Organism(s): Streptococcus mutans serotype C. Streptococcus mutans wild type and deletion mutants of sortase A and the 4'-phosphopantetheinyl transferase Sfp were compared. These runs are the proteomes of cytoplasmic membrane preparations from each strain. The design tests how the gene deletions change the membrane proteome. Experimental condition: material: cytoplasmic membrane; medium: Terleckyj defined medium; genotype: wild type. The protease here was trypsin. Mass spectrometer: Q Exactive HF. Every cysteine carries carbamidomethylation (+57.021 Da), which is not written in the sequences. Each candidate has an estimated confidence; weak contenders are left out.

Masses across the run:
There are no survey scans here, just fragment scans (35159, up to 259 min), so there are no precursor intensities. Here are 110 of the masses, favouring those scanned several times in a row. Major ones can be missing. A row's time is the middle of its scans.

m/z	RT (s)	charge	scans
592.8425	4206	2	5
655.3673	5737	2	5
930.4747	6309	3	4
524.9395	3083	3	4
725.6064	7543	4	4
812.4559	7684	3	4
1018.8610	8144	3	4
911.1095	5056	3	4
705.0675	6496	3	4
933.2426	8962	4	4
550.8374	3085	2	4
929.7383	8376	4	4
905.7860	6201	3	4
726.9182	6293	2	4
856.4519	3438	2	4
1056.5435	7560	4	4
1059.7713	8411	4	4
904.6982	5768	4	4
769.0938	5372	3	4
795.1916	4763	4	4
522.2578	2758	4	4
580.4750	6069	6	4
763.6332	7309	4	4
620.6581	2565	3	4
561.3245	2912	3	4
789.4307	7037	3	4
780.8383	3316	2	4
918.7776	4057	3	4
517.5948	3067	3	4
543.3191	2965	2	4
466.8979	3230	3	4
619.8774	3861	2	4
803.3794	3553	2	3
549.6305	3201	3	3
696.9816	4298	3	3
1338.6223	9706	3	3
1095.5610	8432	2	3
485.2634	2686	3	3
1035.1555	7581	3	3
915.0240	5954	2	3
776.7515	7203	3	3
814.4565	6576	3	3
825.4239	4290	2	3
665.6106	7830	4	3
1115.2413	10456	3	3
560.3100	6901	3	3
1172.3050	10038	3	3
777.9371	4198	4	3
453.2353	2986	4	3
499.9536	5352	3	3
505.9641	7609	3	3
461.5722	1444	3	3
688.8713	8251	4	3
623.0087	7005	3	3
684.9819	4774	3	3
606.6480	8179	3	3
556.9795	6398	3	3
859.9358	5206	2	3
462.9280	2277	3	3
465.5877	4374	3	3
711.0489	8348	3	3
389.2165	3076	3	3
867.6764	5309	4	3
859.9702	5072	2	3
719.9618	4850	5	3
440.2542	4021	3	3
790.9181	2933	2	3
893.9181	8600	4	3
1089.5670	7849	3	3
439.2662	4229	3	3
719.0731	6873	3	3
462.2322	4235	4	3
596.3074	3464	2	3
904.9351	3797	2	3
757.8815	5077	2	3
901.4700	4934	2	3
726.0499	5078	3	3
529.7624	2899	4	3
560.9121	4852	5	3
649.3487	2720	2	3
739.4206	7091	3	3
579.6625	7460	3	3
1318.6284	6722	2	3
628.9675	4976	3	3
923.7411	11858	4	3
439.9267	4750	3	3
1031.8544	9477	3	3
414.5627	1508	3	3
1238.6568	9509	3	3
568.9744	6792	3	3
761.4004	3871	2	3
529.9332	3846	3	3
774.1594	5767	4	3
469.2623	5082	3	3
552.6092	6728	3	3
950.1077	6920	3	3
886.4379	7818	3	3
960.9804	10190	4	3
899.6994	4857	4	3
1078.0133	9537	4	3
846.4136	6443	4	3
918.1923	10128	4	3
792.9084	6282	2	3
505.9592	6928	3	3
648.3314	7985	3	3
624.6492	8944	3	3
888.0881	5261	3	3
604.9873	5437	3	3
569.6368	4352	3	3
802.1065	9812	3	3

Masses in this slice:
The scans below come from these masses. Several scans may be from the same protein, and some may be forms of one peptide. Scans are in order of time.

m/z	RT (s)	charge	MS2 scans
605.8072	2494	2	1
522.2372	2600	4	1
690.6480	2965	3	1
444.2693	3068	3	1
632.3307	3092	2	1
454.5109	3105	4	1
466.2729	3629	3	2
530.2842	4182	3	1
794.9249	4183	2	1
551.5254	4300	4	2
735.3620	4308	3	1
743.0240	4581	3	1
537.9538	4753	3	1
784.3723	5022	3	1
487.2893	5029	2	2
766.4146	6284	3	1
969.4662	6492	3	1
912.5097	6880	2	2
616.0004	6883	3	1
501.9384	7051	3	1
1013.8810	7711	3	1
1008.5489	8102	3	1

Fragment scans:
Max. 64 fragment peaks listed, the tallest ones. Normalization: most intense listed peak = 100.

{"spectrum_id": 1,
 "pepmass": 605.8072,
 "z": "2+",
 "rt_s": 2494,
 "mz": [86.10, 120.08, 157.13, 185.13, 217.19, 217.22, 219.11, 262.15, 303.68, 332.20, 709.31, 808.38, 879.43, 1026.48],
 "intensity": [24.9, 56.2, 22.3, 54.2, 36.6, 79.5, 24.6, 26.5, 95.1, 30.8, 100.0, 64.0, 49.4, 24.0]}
Explained peaks: y7 (709.31); y8 (808.38); imm. F (120.08); b2 (185.13); y9 (879.43); b3 (332.20); y2 (262.15); imm. L/I (86.10); internal AF (219.11); y10 (1026.48); a2 (157.13)
Interpretation: IAFAVSSGTDSR [90%]
From: DNA translocase FtsK (ftsK, Q8DSX7)

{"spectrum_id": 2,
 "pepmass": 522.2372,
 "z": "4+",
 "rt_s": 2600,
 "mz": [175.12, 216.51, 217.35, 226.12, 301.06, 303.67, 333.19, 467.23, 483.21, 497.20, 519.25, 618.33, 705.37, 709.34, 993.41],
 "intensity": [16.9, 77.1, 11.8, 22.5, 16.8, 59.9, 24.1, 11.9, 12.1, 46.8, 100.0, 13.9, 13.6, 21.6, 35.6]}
Explained peaks: y5 (519.25); b7^2+ (497.20); b7 (993.41); y3 (333.19); internal PQ (226.12); y1 (175.12); y6 (618.33)
Interpretation: FM(+15.99)HHYNFPQYSVGETGR [90%]
From: Polyribonucleotide nucleotidyltransferase (pnp, Q8DWB2)

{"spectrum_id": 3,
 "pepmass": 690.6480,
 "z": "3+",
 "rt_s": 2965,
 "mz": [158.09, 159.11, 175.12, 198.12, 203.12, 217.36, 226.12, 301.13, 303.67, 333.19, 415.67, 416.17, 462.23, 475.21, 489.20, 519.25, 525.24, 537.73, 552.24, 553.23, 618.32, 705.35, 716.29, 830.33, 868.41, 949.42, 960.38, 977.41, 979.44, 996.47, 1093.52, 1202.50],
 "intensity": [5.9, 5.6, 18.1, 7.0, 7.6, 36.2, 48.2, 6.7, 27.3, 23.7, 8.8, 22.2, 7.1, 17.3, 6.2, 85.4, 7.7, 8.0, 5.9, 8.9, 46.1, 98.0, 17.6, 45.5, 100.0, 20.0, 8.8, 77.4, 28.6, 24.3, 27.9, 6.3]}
Compared with scan 2, this peptide measures about 16.00 Da lighter. Shared peaks include scan 2's y1, y3, y5 and y6. Moved by the same mass, divided by the ion's charge: that scan's b7 to 977.41, b7^2+ to 489.20.
Explained peaks: y8 (868.41); y7 (705.35); y5 (519.25); b7 (977.41); internal PQ (226.12); y6 (618.32); b6 (830.33); y9-NH3 (979.44); y10 (1093.52); y9 (996.47); y3 (333.19); b3 (416.17); y1 (175.12); b5 (716.29); b4 (553.23); b7-NH3 (960.38); b6^2+ (415.67); b8^2+ (537.73); a4 (525.24); y4 (462.23); internal PQ-CO (198.12); internal HY (301.13); b9 (1202.50); b7^2+ (489.20); y1-NH3 (158.09)
Interpretation: FMHHYNFPQYSVGETGR [99%]
From: Polyribonucleotide nucleotidyltransferase (pnp, Q8DWB2)

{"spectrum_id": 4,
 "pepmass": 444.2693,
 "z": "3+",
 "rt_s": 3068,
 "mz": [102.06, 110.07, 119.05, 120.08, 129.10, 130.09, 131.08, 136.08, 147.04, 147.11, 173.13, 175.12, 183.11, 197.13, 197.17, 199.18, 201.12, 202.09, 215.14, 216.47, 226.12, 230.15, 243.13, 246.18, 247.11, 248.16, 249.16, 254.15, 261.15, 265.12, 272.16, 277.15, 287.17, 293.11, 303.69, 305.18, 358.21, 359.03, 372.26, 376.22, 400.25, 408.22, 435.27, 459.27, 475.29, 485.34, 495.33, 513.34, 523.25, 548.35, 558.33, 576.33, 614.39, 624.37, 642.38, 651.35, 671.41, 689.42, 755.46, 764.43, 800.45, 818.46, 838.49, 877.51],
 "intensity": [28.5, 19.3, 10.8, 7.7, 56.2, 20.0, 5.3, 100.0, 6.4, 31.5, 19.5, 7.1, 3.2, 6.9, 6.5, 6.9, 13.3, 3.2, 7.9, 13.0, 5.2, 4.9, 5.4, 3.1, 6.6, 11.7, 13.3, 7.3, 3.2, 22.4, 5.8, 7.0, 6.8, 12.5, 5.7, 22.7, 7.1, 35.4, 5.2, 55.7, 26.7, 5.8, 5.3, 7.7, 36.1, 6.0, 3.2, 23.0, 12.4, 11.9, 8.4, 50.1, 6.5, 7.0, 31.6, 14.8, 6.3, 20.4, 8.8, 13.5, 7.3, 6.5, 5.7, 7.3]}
Explained peaks: y1-H2O (129.10); y4 (376.22); y6 (576.33); y5 (475.29); b6 (642.38); y1 (147.11); imm. E (102.06); b4 (400.25); b5 (513.34); y3 (305.18); y7 (689.42); y1-NH3 (130.09); internal SL-CO (173.13); internal SL (201.12); y2 (248.16); b7 (755.46); y6-H2O (558.33); internal LT (215.14); internal ASL-H2O (254.15); y8-H2O (800.45); y4-H2O (358.21); b6-H2O (624.37); internal LT-H2O (197.13); b3 (287.17); a6 (614.39); y8 (818.46); y7-H2O (671.41); a5 (485.34); internal ASL (272.16); b8-H2O (838.49); internal LE (243.13); a4 (372.26); y2-H2O (230.15); b2-NH3 (183.11); b5-H2O (495.33)
Interpretation: KASLLELTVAGTK [99%]
From: Polyribonucleotide nucleotidyltransferase (pnp, Q8DWB2)
Probable second peptide in the scan: YEYLIKDFNK [z=3] - y2 (261.15); b2 (293.11); y3 (408.22); y4 (523.25); y5 (651.35); y6 (764.43); y7 (877.51)

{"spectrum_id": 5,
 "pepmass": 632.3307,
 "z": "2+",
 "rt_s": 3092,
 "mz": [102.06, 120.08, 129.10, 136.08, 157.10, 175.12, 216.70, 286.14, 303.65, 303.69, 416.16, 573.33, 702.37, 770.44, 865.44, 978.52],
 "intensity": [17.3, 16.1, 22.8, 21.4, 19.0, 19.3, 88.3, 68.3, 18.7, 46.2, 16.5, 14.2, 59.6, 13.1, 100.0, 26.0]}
Explained peaks: y7 (865.44); b3 (286.14); y6 (702.37); y8 (978.52); a2 (129.10); imm. Y (136.08); y1 (175.12); b2 (157.10); imm. E (102.06); y5 (573.33)
Interpretation: VGEIYEAEVVR [99%]
From: Polyribonucleotide nucleotidyltransferase (pnp, Q8DWB2)

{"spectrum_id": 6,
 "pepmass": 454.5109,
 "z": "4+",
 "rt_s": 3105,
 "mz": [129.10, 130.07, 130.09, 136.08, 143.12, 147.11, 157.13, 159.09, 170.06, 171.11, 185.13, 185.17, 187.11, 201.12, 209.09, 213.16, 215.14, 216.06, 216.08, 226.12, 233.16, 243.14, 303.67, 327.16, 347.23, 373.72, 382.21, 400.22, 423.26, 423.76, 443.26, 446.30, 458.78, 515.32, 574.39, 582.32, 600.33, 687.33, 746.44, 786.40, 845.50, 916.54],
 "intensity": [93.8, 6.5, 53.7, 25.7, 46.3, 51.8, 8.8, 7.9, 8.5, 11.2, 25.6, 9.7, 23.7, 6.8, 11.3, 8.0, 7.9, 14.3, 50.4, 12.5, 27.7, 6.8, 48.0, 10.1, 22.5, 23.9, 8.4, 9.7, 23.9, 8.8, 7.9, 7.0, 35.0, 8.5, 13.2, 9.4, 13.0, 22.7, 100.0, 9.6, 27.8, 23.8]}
Explained peaks: y7 (746.44); y1-H2O (129.10); y1-NH3 (130.09); y1 (147.11); internal AV-CO (143.12); y9^2+ (458.78); y8 (845.50); internal LA (185.13); y8^2+ (423.26); y7^2+ (373.72); y9 (916.54); b6 (687.33); y3 (347.23); y5 (574.39); internal AV (171.11); b3-NH3 (327.16); internal VL-CO (185.17); internal VGDK (400.22); b7 (786.40); internal LA-CO (157.13); y10^2+ (515.32); internal VL (213.16); y4-NH3^2+ (215.14); b4 (443.26); y4 (446.30); internal VT (201.12)
Interpretation: TNKVEDVLAVGDKVTVK [99%]
From: Polyribonucleotide nucleotidyltransferase (pnp, Q8DWB2)

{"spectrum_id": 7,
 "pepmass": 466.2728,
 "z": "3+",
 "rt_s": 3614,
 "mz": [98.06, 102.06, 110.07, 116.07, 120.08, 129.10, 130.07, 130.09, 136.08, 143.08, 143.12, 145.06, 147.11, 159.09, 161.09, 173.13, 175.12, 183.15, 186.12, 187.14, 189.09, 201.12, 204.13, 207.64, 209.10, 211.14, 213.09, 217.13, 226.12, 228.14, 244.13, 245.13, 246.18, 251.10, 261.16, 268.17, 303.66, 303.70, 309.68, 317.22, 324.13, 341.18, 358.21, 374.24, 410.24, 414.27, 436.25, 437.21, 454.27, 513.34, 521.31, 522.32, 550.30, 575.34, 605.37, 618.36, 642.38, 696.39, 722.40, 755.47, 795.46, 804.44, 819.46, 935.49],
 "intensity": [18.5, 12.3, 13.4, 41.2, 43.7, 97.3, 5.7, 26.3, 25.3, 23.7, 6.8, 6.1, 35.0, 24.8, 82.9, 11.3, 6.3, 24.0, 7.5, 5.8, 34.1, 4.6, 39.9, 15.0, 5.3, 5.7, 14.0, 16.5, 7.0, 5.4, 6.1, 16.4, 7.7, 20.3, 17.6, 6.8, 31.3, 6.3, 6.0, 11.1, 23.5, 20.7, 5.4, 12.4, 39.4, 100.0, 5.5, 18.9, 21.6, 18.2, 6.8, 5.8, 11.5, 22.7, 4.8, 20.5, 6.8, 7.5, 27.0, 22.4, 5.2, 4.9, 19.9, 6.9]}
Explained peaks: y4 (414.27); y1-H2O (129.10); a2 (161.09); y2 (204.13); y1 (147.11); b2 (189.09); y1-NH3 (130.09); y7 (755.47); internal PDKL (454.27); internal PDK (341.18); y5 (513.34); y4^2+ (207.64); imm. E (102.06); y3 (317.22); y2-H2O (186.12); internal PDKLLE (696.39); internal PLG (268.17); y6 (642.38)
Interpretation: TSPDKLLEVPLGK [99%]
From: a variant or close relative of DNA translocase FtsK (ftsK, Q8DSX7)

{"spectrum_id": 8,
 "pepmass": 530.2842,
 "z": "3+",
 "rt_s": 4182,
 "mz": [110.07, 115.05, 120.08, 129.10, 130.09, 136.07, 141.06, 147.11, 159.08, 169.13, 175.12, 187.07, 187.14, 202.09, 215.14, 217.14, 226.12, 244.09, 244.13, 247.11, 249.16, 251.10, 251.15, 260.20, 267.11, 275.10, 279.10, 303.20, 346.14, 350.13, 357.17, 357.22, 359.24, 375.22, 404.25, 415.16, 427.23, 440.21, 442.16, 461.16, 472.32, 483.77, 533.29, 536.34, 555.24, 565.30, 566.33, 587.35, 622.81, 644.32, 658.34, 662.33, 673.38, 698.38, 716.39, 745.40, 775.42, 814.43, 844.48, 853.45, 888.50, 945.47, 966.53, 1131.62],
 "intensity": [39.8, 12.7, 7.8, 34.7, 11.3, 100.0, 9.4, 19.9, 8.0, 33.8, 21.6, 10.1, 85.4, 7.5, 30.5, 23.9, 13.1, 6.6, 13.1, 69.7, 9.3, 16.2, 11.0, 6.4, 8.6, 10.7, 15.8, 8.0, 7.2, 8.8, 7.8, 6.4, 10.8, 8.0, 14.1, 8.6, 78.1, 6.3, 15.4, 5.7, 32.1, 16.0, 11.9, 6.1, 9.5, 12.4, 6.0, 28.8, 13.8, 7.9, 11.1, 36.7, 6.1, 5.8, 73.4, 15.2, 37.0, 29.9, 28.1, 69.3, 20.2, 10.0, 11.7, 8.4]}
Explained peaks: y7 (775.42); y6 (662.33); y1-H2O (129.10); b8 (814.43); y8 (888.50); y1 (147.11); y4 (404.25); b2 (115.05); y5 (533.29); y1-NH3 (130.09); b6-H2O (555.24); y10 (1131.62); y3 (303.20); y6-H2O (644.32); b3 (244.09); b5-H2O (440.21); y12^2+ (673.38)
Interpretation: GGETIDKIIEETGVK [99%]
From: Polyribonucleotide nucleotidyltransferase (pnp, Q8DWB2)

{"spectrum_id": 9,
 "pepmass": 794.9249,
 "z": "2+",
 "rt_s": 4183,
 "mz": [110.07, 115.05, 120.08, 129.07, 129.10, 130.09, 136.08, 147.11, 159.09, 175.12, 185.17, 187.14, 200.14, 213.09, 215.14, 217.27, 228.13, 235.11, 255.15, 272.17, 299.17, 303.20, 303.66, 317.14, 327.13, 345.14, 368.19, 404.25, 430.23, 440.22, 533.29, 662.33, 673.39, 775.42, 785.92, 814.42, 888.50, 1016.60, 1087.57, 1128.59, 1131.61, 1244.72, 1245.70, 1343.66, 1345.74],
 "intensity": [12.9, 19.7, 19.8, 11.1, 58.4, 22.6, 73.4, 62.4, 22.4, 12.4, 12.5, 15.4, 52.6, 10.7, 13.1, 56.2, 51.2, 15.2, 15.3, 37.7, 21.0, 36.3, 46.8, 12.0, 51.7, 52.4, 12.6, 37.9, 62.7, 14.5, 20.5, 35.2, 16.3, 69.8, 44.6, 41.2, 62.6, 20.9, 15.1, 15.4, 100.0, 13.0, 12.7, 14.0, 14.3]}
Same neutral mass as scan 8, at another charge and at about the same time. Shared peaks include scan 8's y3, y4, y5, y6, y7, y8, y10 and y12^2+.
Explained peaks: y10 (1131.61); y7 (775.42); y8 (888.50); y1 (147.11); y1-H2O (129.10); b4 (345.14); b4-H2O (327.13); p-H2O^2+ (785.92); b8 (814.42); y4 (404.25); y3 (303.20); y6 (662.33); y1-NH3 (130.09); y9 (1016.60); y5 (533.29); b2 (115.05); y12^2+ (673.39); internal TI-CO (187.14); b5-H2O (440.22); y12 (1345.74); b13 (1343.66); internal TI (215.14); y11 (1244.72); a4 (317.14)
Interpretation: GGETIDKIIEETGVK [99%]
From: Polyribonucleotide nucleotidyltransferase (pnp, Q8DWB2)

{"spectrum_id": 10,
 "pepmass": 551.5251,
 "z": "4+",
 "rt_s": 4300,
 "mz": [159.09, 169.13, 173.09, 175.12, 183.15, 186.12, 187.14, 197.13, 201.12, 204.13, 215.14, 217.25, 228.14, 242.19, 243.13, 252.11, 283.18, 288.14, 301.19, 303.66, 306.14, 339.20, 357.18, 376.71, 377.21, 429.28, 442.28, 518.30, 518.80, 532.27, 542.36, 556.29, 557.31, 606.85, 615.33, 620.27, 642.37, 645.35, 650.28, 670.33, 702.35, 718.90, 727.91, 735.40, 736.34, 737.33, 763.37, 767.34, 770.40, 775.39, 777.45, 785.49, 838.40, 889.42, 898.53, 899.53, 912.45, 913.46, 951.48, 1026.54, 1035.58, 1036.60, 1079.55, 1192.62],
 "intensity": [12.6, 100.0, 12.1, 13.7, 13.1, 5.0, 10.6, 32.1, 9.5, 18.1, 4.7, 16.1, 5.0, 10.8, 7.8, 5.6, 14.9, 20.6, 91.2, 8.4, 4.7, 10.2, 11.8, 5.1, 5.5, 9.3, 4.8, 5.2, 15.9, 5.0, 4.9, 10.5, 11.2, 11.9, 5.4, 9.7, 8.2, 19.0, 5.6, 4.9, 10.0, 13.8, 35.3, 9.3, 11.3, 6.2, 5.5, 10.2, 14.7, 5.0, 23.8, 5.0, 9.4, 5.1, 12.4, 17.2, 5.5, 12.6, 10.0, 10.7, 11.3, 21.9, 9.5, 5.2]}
Explained peaks: y10^2+ (645.35); y1 (175.12); b7 (767.34); y7 (951.48); b6 (620.27); y8 (1079.55); y6 (838.40); y9 (1192.62)
Interpretation: KMSTGDFFPLQINYEEKR [90%]
From: Polyribonucleotide nucleotidyltransferase (pnp, Q8DWB2)

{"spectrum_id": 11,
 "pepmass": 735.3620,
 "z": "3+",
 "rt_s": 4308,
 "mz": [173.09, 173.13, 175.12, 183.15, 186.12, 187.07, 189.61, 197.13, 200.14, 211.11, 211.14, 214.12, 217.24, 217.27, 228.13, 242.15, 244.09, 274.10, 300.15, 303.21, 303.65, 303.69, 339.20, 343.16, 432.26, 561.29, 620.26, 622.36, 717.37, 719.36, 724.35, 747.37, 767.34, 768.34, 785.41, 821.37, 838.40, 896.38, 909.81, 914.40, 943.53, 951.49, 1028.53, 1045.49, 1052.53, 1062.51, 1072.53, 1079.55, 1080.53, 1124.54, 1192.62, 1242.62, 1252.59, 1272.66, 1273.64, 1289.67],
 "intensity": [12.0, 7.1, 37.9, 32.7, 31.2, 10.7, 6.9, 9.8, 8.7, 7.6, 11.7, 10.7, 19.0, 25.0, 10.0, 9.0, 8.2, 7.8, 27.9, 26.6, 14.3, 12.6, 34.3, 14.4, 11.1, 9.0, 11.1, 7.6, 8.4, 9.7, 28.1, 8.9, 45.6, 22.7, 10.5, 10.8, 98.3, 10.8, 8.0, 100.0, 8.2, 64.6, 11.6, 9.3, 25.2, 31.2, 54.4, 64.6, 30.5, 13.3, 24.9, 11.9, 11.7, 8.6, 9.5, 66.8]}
Explained peaks: b8 (914.40); y6 (838.40); y10 (1289.67); y7 (951.49); y8 (1079.55); b7 (767.34); y1 (175.12); internal PLQ (339.20); internal PL-CO (183.15); y8-NH3 (1062.51); y5 (724.35); y2 (303.21); y9 (1192.62); b10 (1124.54); internal PL (211.14); b11 (1252.59); b6 (620.26); y3 (432.26); b8-H2O (896.38); y6-NH3 (821.37); internal IN (228.13); y4 (561.29); internal LQ (242.15); internal IN-CO (200.14); y10-NH3 (1272.66)
Interpretation: KMSTGDFFPLQINYEEKR isolated at M+1 [99%]
From: Polyribonucleotide nucleotidyltransferase (pnp, Q8DWB2)

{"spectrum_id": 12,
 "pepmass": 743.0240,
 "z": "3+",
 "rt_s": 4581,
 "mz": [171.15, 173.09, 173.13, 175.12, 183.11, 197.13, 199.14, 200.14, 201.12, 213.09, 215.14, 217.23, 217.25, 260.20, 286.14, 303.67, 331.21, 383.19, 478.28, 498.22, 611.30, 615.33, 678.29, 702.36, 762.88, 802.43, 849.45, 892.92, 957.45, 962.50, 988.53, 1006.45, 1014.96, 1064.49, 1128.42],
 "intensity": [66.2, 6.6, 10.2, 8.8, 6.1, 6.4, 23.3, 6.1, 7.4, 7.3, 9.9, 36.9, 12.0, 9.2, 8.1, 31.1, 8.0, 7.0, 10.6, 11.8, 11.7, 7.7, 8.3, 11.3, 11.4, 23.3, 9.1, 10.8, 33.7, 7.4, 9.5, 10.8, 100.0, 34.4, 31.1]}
Explained peaks: y16^2+ (1014.96); a2 (171.15); y17^2+ (1064.49); y15^2+ (957.45); b2 (199.14); y12^2+ (762.88); y6 (702.36); y14^2+ (892.92); y16-NH3^2+ (1006.45); y4 (478.28); y7 (849.45); y1 (175.12); y3 (331.21); y5 (615.33); y8 (962.50)
Interpretation: VVDEMENRYELFSHFGVR [99%]
From: DNA translocase FtsK (ftsK, Q8DSX7)

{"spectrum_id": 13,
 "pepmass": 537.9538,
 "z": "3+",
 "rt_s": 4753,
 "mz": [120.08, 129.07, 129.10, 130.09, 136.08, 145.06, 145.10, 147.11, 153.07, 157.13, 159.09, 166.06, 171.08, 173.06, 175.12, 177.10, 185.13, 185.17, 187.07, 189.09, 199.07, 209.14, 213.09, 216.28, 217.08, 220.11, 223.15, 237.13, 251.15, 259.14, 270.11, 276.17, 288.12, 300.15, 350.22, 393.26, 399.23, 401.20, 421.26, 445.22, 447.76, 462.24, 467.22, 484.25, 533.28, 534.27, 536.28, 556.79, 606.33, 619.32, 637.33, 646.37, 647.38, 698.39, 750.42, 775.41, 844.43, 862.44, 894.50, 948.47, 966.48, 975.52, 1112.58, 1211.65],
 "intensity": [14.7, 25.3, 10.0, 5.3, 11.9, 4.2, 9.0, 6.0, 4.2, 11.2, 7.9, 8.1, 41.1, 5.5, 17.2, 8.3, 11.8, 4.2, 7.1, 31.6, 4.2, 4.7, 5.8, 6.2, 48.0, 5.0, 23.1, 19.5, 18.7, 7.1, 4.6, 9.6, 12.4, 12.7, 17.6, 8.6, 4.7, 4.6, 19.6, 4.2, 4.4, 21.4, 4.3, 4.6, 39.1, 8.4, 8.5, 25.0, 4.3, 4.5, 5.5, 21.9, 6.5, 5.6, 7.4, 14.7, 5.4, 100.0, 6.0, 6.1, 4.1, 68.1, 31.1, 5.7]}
Explained peaks: y7 (862.44); y8 (975.52); b2 (217.08); y4 (533.28); a2 (189.09); y9 (1112.58); y9^2+ (556.79); internal HI-CO (223.15); y5 (646.37); y3 (462.24); internal ALVH (421.26); internal VH (237.13); internal HI (251.15); internal LVH (350.22); y1 (175.12); y6 (775.41); internal DAL (300.15); b3 (288.12); internal AL (185.13); internal AL-CO (157.13); y2 (276.17); imm. W (159.09); b7 (750.42); y2-NH3 (259.14); internal DA (187.07); b9-H2O (948.47); y10 (1211.65); y12^2+ (698.39); b6 (637.33); y7-H2O (844.43); internal VH-CO (209.14); internal DALV (399.23); b4 (401.20); b3-H2O (270.11); b6-H2O (619.32); internal HISE (467.22); y10^2+ (606.33); b2-H2O (199.07); y3-NH3 (445.22); b9 (966.48)
Interpretation: TDALVHISEIAWTR [99%]
From: Polyribonucleotide nucleotidyltransferase (pnp, Q8DWB2)

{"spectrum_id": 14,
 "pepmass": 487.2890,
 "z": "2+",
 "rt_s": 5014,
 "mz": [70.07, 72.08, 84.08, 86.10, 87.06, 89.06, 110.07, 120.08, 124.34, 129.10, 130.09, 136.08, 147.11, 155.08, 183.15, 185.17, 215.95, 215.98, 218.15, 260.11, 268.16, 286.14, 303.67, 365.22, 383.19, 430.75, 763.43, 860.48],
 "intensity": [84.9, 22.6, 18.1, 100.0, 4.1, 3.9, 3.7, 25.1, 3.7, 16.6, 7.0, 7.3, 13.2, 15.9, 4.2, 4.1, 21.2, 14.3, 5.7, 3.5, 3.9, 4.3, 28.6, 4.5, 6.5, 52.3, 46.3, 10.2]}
Explained peaks: imm. L/I (86.10); imm. P (70.07); y8^2+ (430.75); y7 (763.43); imm. F (120.08); imm. K-NH3 (84.08); y1-H2O (129.10); internal PG (155.08); y1 (147.11); y8 (860.48); y1-NH3 (130.09); internal PGID (383.19); y2 (218.15); y3 (365.22); internal GID (286.14); a2 (183.15); b3 (268.16)
Interpretation: LPGIDLFAK [99%]
From: DNA translocase FtsK (ftsK, Q8DSX7)

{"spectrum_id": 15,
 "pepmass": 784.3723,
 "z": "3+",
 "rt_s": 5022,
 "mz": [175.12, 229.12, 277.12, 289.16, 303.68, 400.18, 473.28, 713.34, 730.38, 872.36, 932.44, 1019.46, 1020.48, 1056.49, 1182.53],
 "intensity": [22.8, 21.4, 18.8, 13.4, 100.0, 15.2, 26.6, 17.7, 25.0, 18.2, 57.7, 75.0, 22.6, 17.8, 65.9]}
Explained peaks: y9 (1019.46); y10 (1182.53); y8 (932.44); y4 (473.28); y6 (730.38); y1 (175.12); b2 (229.12); b8 (872.36); b10 (1056.49); internal DGNI (400.18); y2 (289.16)
Interpretation: IDIDEDGNIAIYSSDQEAINR [99%]
From: Polyribonucleotide nucleotidyltransferase (pnp, Q8DWB2)

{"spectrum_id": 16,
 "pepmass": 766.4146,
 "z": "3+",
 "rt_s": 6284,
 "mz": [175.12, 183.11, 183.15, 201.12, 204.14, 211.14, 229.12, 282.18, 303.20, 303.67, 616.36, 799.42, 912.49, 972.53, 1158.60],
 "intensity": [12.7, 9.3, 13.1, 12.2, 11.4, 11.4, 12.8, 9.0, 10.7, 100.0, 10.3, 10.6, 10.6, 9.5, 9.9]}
Explained peaks: y2 (204.14); y3 (303.20); b8 (912.49); b7 (799.42); y6 (616.36); y11 (1158.60); y9 (972.53)
Interpretation: EKAEVELLQVDADLQAEIVGK [90%]
From: Polyribonucleotide nucleotidyltransferase (pnp, Q8DWB2)

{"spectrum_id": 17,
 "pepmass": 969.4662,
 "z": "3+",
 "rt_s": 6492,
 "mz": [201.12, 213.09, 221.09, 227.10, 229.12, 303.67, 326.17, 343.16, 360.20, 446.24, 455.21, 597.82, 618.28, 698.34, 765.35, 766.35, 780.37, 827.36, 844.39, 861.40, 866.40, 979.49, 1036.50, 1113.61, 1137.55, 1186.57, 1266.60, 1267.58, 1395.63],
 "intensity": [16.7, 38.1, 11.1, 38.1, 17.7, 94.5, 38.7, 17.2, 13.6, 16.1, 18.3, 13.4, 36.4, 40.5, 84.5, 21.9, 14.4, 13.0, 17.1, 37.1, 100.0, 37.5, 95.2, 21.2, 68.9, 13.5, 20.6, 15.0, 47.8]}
Explained peaks: y7 (866.40); y9 (1036.50); y6 (765.35); y10 (1137.55); y12 (1395.63); b6 (698.34); internal PDL (326.17); internal PE (227.10); internal PD (213.09); y8 (979.49); b7 (861.40); y5 (618.28); y11 (1266.60); internal DLPE (455.21); b2 (229.12); b3 (343.16); b7-NH3 (844.39); a2 (201.12); y3 (360.20); b10 (1186.57)
Interpretation: VENLNQYPDLPEVEETGLTFEENAR [90%]
From: dITP/XTP pyrophosphatase (SMU_1717c, Q8DSQ6)

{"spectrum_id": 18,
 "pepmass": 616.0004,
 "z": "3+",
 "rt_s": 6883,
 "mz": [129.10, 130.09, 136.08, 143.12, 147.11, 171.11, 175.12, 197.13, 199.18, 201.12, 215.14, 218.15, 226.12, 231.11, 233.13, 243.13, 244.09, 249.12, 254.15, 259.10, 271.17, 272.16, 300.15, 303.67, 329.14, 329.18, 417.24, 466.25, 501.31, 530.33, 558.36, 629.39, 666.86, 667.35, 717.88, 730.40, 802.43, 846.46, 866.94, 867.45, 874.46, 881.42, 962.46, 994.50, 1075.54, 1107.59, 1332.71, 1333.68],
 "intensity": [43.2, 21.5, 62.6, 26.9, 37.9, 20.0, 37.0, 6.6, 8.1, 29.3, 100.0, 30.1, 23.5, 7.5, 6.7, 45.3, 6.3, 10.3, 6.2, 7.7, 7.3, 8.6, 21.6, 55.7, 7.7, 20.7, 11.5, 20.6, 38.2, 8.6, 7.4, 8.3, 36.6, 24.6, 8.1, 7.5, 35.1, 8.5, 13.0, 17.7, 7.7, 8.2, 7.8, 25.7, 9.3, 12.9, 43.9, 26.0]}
Explained peaks: a2 (215.14); b2 (243.13); y12 (1332.71); y1-H2O (129.10); y1 (147.11); y12^2+ (666.86); y15^2+ (802.43); y2 (218.15); y2-NH3 (201.12); internal GI-CO (143.12); y9 (994.50); internal PQ (226.12); b3 (300.15); y1-NH3 (130.09); y3-NH3 (329.18); internal GI (171.11); y16^2+ (866.94); y10 (1107.59); y4 (417.24); a3 (272.16); y5 (530.33); y8 (881.42); y7 (730.40)
Interpretation: IEGITPQILEEALAQAK + a sodium ion in place of a proton (+21.982 Da) (site open) [90%]
From: Polyribonucleotide nucleotidyltransferase (pnp, Q8DWB2)

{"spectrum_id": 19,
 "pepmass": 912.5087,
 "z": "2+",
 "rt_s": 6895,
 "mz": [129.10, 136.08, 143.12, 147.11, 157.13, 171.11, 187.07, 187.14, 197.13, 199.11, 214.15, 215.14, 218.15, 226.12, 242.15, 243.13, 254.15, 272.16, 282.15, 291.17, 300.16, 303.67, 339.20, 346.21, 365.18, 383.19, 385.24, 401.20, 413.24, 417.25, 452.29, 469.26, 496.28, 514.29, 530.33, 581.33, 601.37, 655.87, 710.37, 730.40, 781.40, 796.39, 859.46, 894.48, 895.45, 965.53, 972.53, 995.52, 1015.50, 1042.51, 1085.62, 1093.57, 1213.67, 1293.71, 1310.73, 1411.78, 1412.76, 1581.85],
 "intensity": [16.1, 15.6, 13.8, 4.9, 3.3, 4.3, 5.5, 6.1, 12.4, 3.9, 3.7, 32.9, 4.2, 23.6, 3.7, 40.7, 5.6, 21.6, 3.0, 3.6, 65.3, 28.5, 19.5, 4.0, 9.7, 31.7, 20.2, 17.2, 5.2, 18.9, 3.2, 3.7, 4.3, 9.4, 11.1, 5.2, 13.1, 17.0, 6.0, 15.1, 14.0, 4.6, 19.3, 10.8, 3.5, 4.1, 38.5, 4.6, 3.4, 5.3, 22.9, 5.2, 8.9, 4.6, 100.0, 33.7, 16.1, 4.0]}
Compared with scan 18, this peptide measures about 21.98 Da lighter. Shared peaks include scan 18's b2, b3, y1, y2, y4, y5 and y7. Moved by the same mass, divided by the ion's charge: that scan's y8 to 859.46, y9 to 972.53, y10 to 1085.62, y12 to 1310.73, y12^2+ to 655.87.
Explained peaks: y12 (1310.73); b3 (300.16); b2 (243.13); y9 (972.53); y13 (1411.78); a2 (215.14); internal PQ (226.12); y10 (1085.62); a3 (272.16); a4 (385.24); internal PQI (339.20); y8 (859.46); y4 (417.25); internal EGIT (401.20); y12^2+ (655.87); y1-H2O (129.10); y7 (730.40); internal GI-CO (143.12); y6 (601.37); y5 (530.33); b5 (514.29); y11 (1213.67); internal PQILEE (710.37); internal EG (187.07); internal PQILE (581.33); b4 (413.24); y1 (147.11); y12-NH3 (1293.71); internal GI (171.11); b5-H2O (496.28); y2 (218.15); y3 (346.21); internal TP (199.11); internal QI-CO (214.15); internal QI (242.15); internal PQIL (452.29); b3-H2O (282.15)
Interpretation: IEGITPQILEEALAQAK [99%]
From: Polyribonucleotide nucleotidyltransferase (pnp, Q8DWB2)

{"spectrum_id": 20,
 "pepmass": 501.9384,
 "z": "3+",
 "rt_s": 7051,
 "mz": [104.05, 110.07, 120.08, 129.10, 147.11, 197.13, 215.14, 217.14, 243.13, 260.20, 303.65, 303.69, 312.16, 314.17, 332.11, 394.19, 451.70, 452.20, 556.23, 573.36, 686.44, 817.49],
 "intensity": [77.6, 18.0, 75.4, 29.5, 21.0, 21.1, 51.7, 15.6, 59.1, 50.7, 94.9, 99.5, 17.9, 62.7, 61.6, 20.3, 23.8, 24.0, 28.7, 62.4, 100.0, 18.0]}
Explained peaks: y6 (686.44); imm. M (104.05); internal LEA (314.17); y5 (573.36); internal SED (332.11); b2 (243.13); a2 (215.14); y2 (260.20); y1-H2O (129.10); b5-H2O (556.23); y1 (147.11); b3-H2O (312.16)
Interpretation: ELSEDIMLEALLK [99%]
From: Polyribonucleotide nucleotidyltransferase (pnp, Q8DWB2)

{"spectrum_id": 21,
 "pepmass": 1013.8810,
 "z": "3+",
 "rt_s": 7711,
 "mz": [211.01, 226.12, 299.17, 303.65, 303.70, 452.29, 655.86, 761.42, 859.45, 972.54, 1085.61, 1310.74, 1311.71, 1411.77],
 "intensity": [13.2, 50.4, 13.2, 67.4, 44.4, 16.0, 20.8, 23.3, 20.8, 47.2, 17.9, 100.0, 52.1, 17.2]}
Compared with scan 19, the neutral mass is about 1215.62 Da heavier. Recurring here: that scan's y8, y9, y10, y12, y12^2+ and y13.
Explained peaks: y12 (1310.74); b12-H2O (1311.71); internal PQ (226.12); y9 (972.54); y12^2+ (655.86); y8 (859.45); y10 (1085.61); y13 (1411.77); internal PQIL (452.29)
Interpretation: EGITALQM(+15.99)DIKIEGITPQILEEALAQAK [60%]
From: Polyribonucleotide nucleotidyltransferase (pnp, Q8DWB2), if the peptide is right

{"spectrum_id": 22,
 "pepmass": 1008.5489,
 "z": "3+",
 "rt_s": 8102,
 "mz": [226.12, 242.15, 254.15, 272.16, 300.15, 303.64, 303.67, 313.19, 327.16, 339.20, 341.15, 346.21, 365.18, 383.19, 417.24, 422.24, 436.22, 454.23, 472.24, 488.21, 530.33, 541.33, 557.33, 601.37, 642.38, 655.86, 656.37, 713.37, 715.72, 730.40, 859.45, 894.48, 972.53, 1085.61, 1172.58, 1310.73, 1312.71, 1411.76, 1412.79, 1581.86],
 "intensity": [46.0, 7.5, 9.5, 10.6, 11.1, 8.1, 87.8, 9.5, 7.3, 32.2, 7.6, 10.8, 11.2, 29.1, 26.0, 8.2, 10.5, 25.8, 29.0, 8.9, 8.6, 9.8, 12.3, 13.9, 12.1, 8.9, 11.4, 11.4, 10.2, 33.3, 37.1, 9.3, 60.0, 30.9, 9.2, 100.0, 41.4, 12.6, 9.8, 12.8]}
Compared with scan 19, the neutral mass is about 1199.62 Da heavier. Shared peaks include that scan's y6, y7, y8, y9, y10, y12, y12^2+ and y13.
Explained peaks: y12 (1310.73); y9 (972.53); internal PQ (226.12); y8 (859.45); y7 (730.40); internal PQI (339.20); y10 (1085.61); b4-H2O (383.19); b5 (472.24); y4 (417.24); b5-H2O (454.23); y6 (601.37); y15 (1581.86); y13 (1411.76); b7 (713.37); b3 (300.15); y3 (346.21); a3 (272.16); internal ALQ (313.19); y12^2+ (655.86); internal LQMD (488.21); y5 (530.33); internal LQ (242.15); internal TPQ (327.16)
Interpretation: EGITALQMDIKIEGITPQILEEALAQAK [99%]
From: Polyribonucleotide nucleotidyltransferase (pnp, Q8DWB2)

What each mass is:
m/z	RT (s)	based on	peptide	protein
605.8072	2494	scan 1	IAFAVSSGTDSR	ftsK
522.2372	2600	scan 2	FM(+15.99)HHYNFPQYSVGETGR	pnp
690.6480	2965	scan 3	FMHHYNFPQYSVGETGR	pnp
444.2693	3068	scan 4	KASLLELTVAGTK	pnp
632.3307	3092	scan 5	VGEIYEAEVVR	pnp
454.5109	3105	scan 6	TNKVEDVLAVGDKVTVK	pnp
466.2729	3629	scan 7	TSPDKLLEVPLGK	a variant or close relative of ftsK
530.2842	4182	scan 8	GGETIDKIIEETGVK	pnp
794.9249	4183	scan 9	GGETIDKIIEETGVK	pnp
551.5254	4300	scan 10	KMSTGDFFPLQINYEEKR	pnp
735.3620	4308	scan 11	KMSTGDFFPLQINYEEKR isolated at M+1	pnp
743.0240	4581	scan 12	VVDEMENRYELFSHFGVR	ftsK
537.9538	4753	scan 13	TDALVHISEIAWTR	pnp
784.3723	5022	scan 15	IDIDEDGNIAIYSSDQEAINR	pnp
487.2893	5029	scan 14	LPGIDLFAK	ftsK
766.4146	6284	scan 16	EKAEVELLQVDADLQAEIVGK	pnp
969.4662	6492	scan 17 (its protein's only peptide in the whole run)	VENLNQYPDLPEVEETGLTFEENAR	SMU_1717c (rests on one peptide)
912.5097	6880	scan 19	IEGITPQILEEALAQAK	pnp
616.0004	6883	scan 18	IEGITPQILEEALAQAK, carrying a sodium ion in place of a proton (+21.982 Da) at an undetermined site	pnp
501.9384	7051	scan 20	ELSEDIMLEALLK	pnp
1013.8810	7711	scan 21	EGITALQM(+15.99)DIKIEGITPQILEEALAQAK (uncertain)	pnp, if the peptide is right
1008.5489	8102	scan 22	EGITALQMDIKIEGITPQILEEALAQAK	pnp

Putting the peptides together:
- Scans 1, 7, 12 and 14: 4 peptides of DNA translocase FtsK (ftsK, Q8DSX7) or of its close relatives.
- Scans 2, 3, 4, 5, 6, 8, 9, 10, 11, 13, 15, 16, 18, 19, 20 and 22: 12 peptides of Polyribonucleotide nucleotidyltransferase (pnp, Q8DWB2). These scans cover residues 48-65, 169-181, 193-205, 227-247, 379-395, 503-530, 575-610, 624-634 and 648-678 of its 730 residues. Scan 21 may belong here too.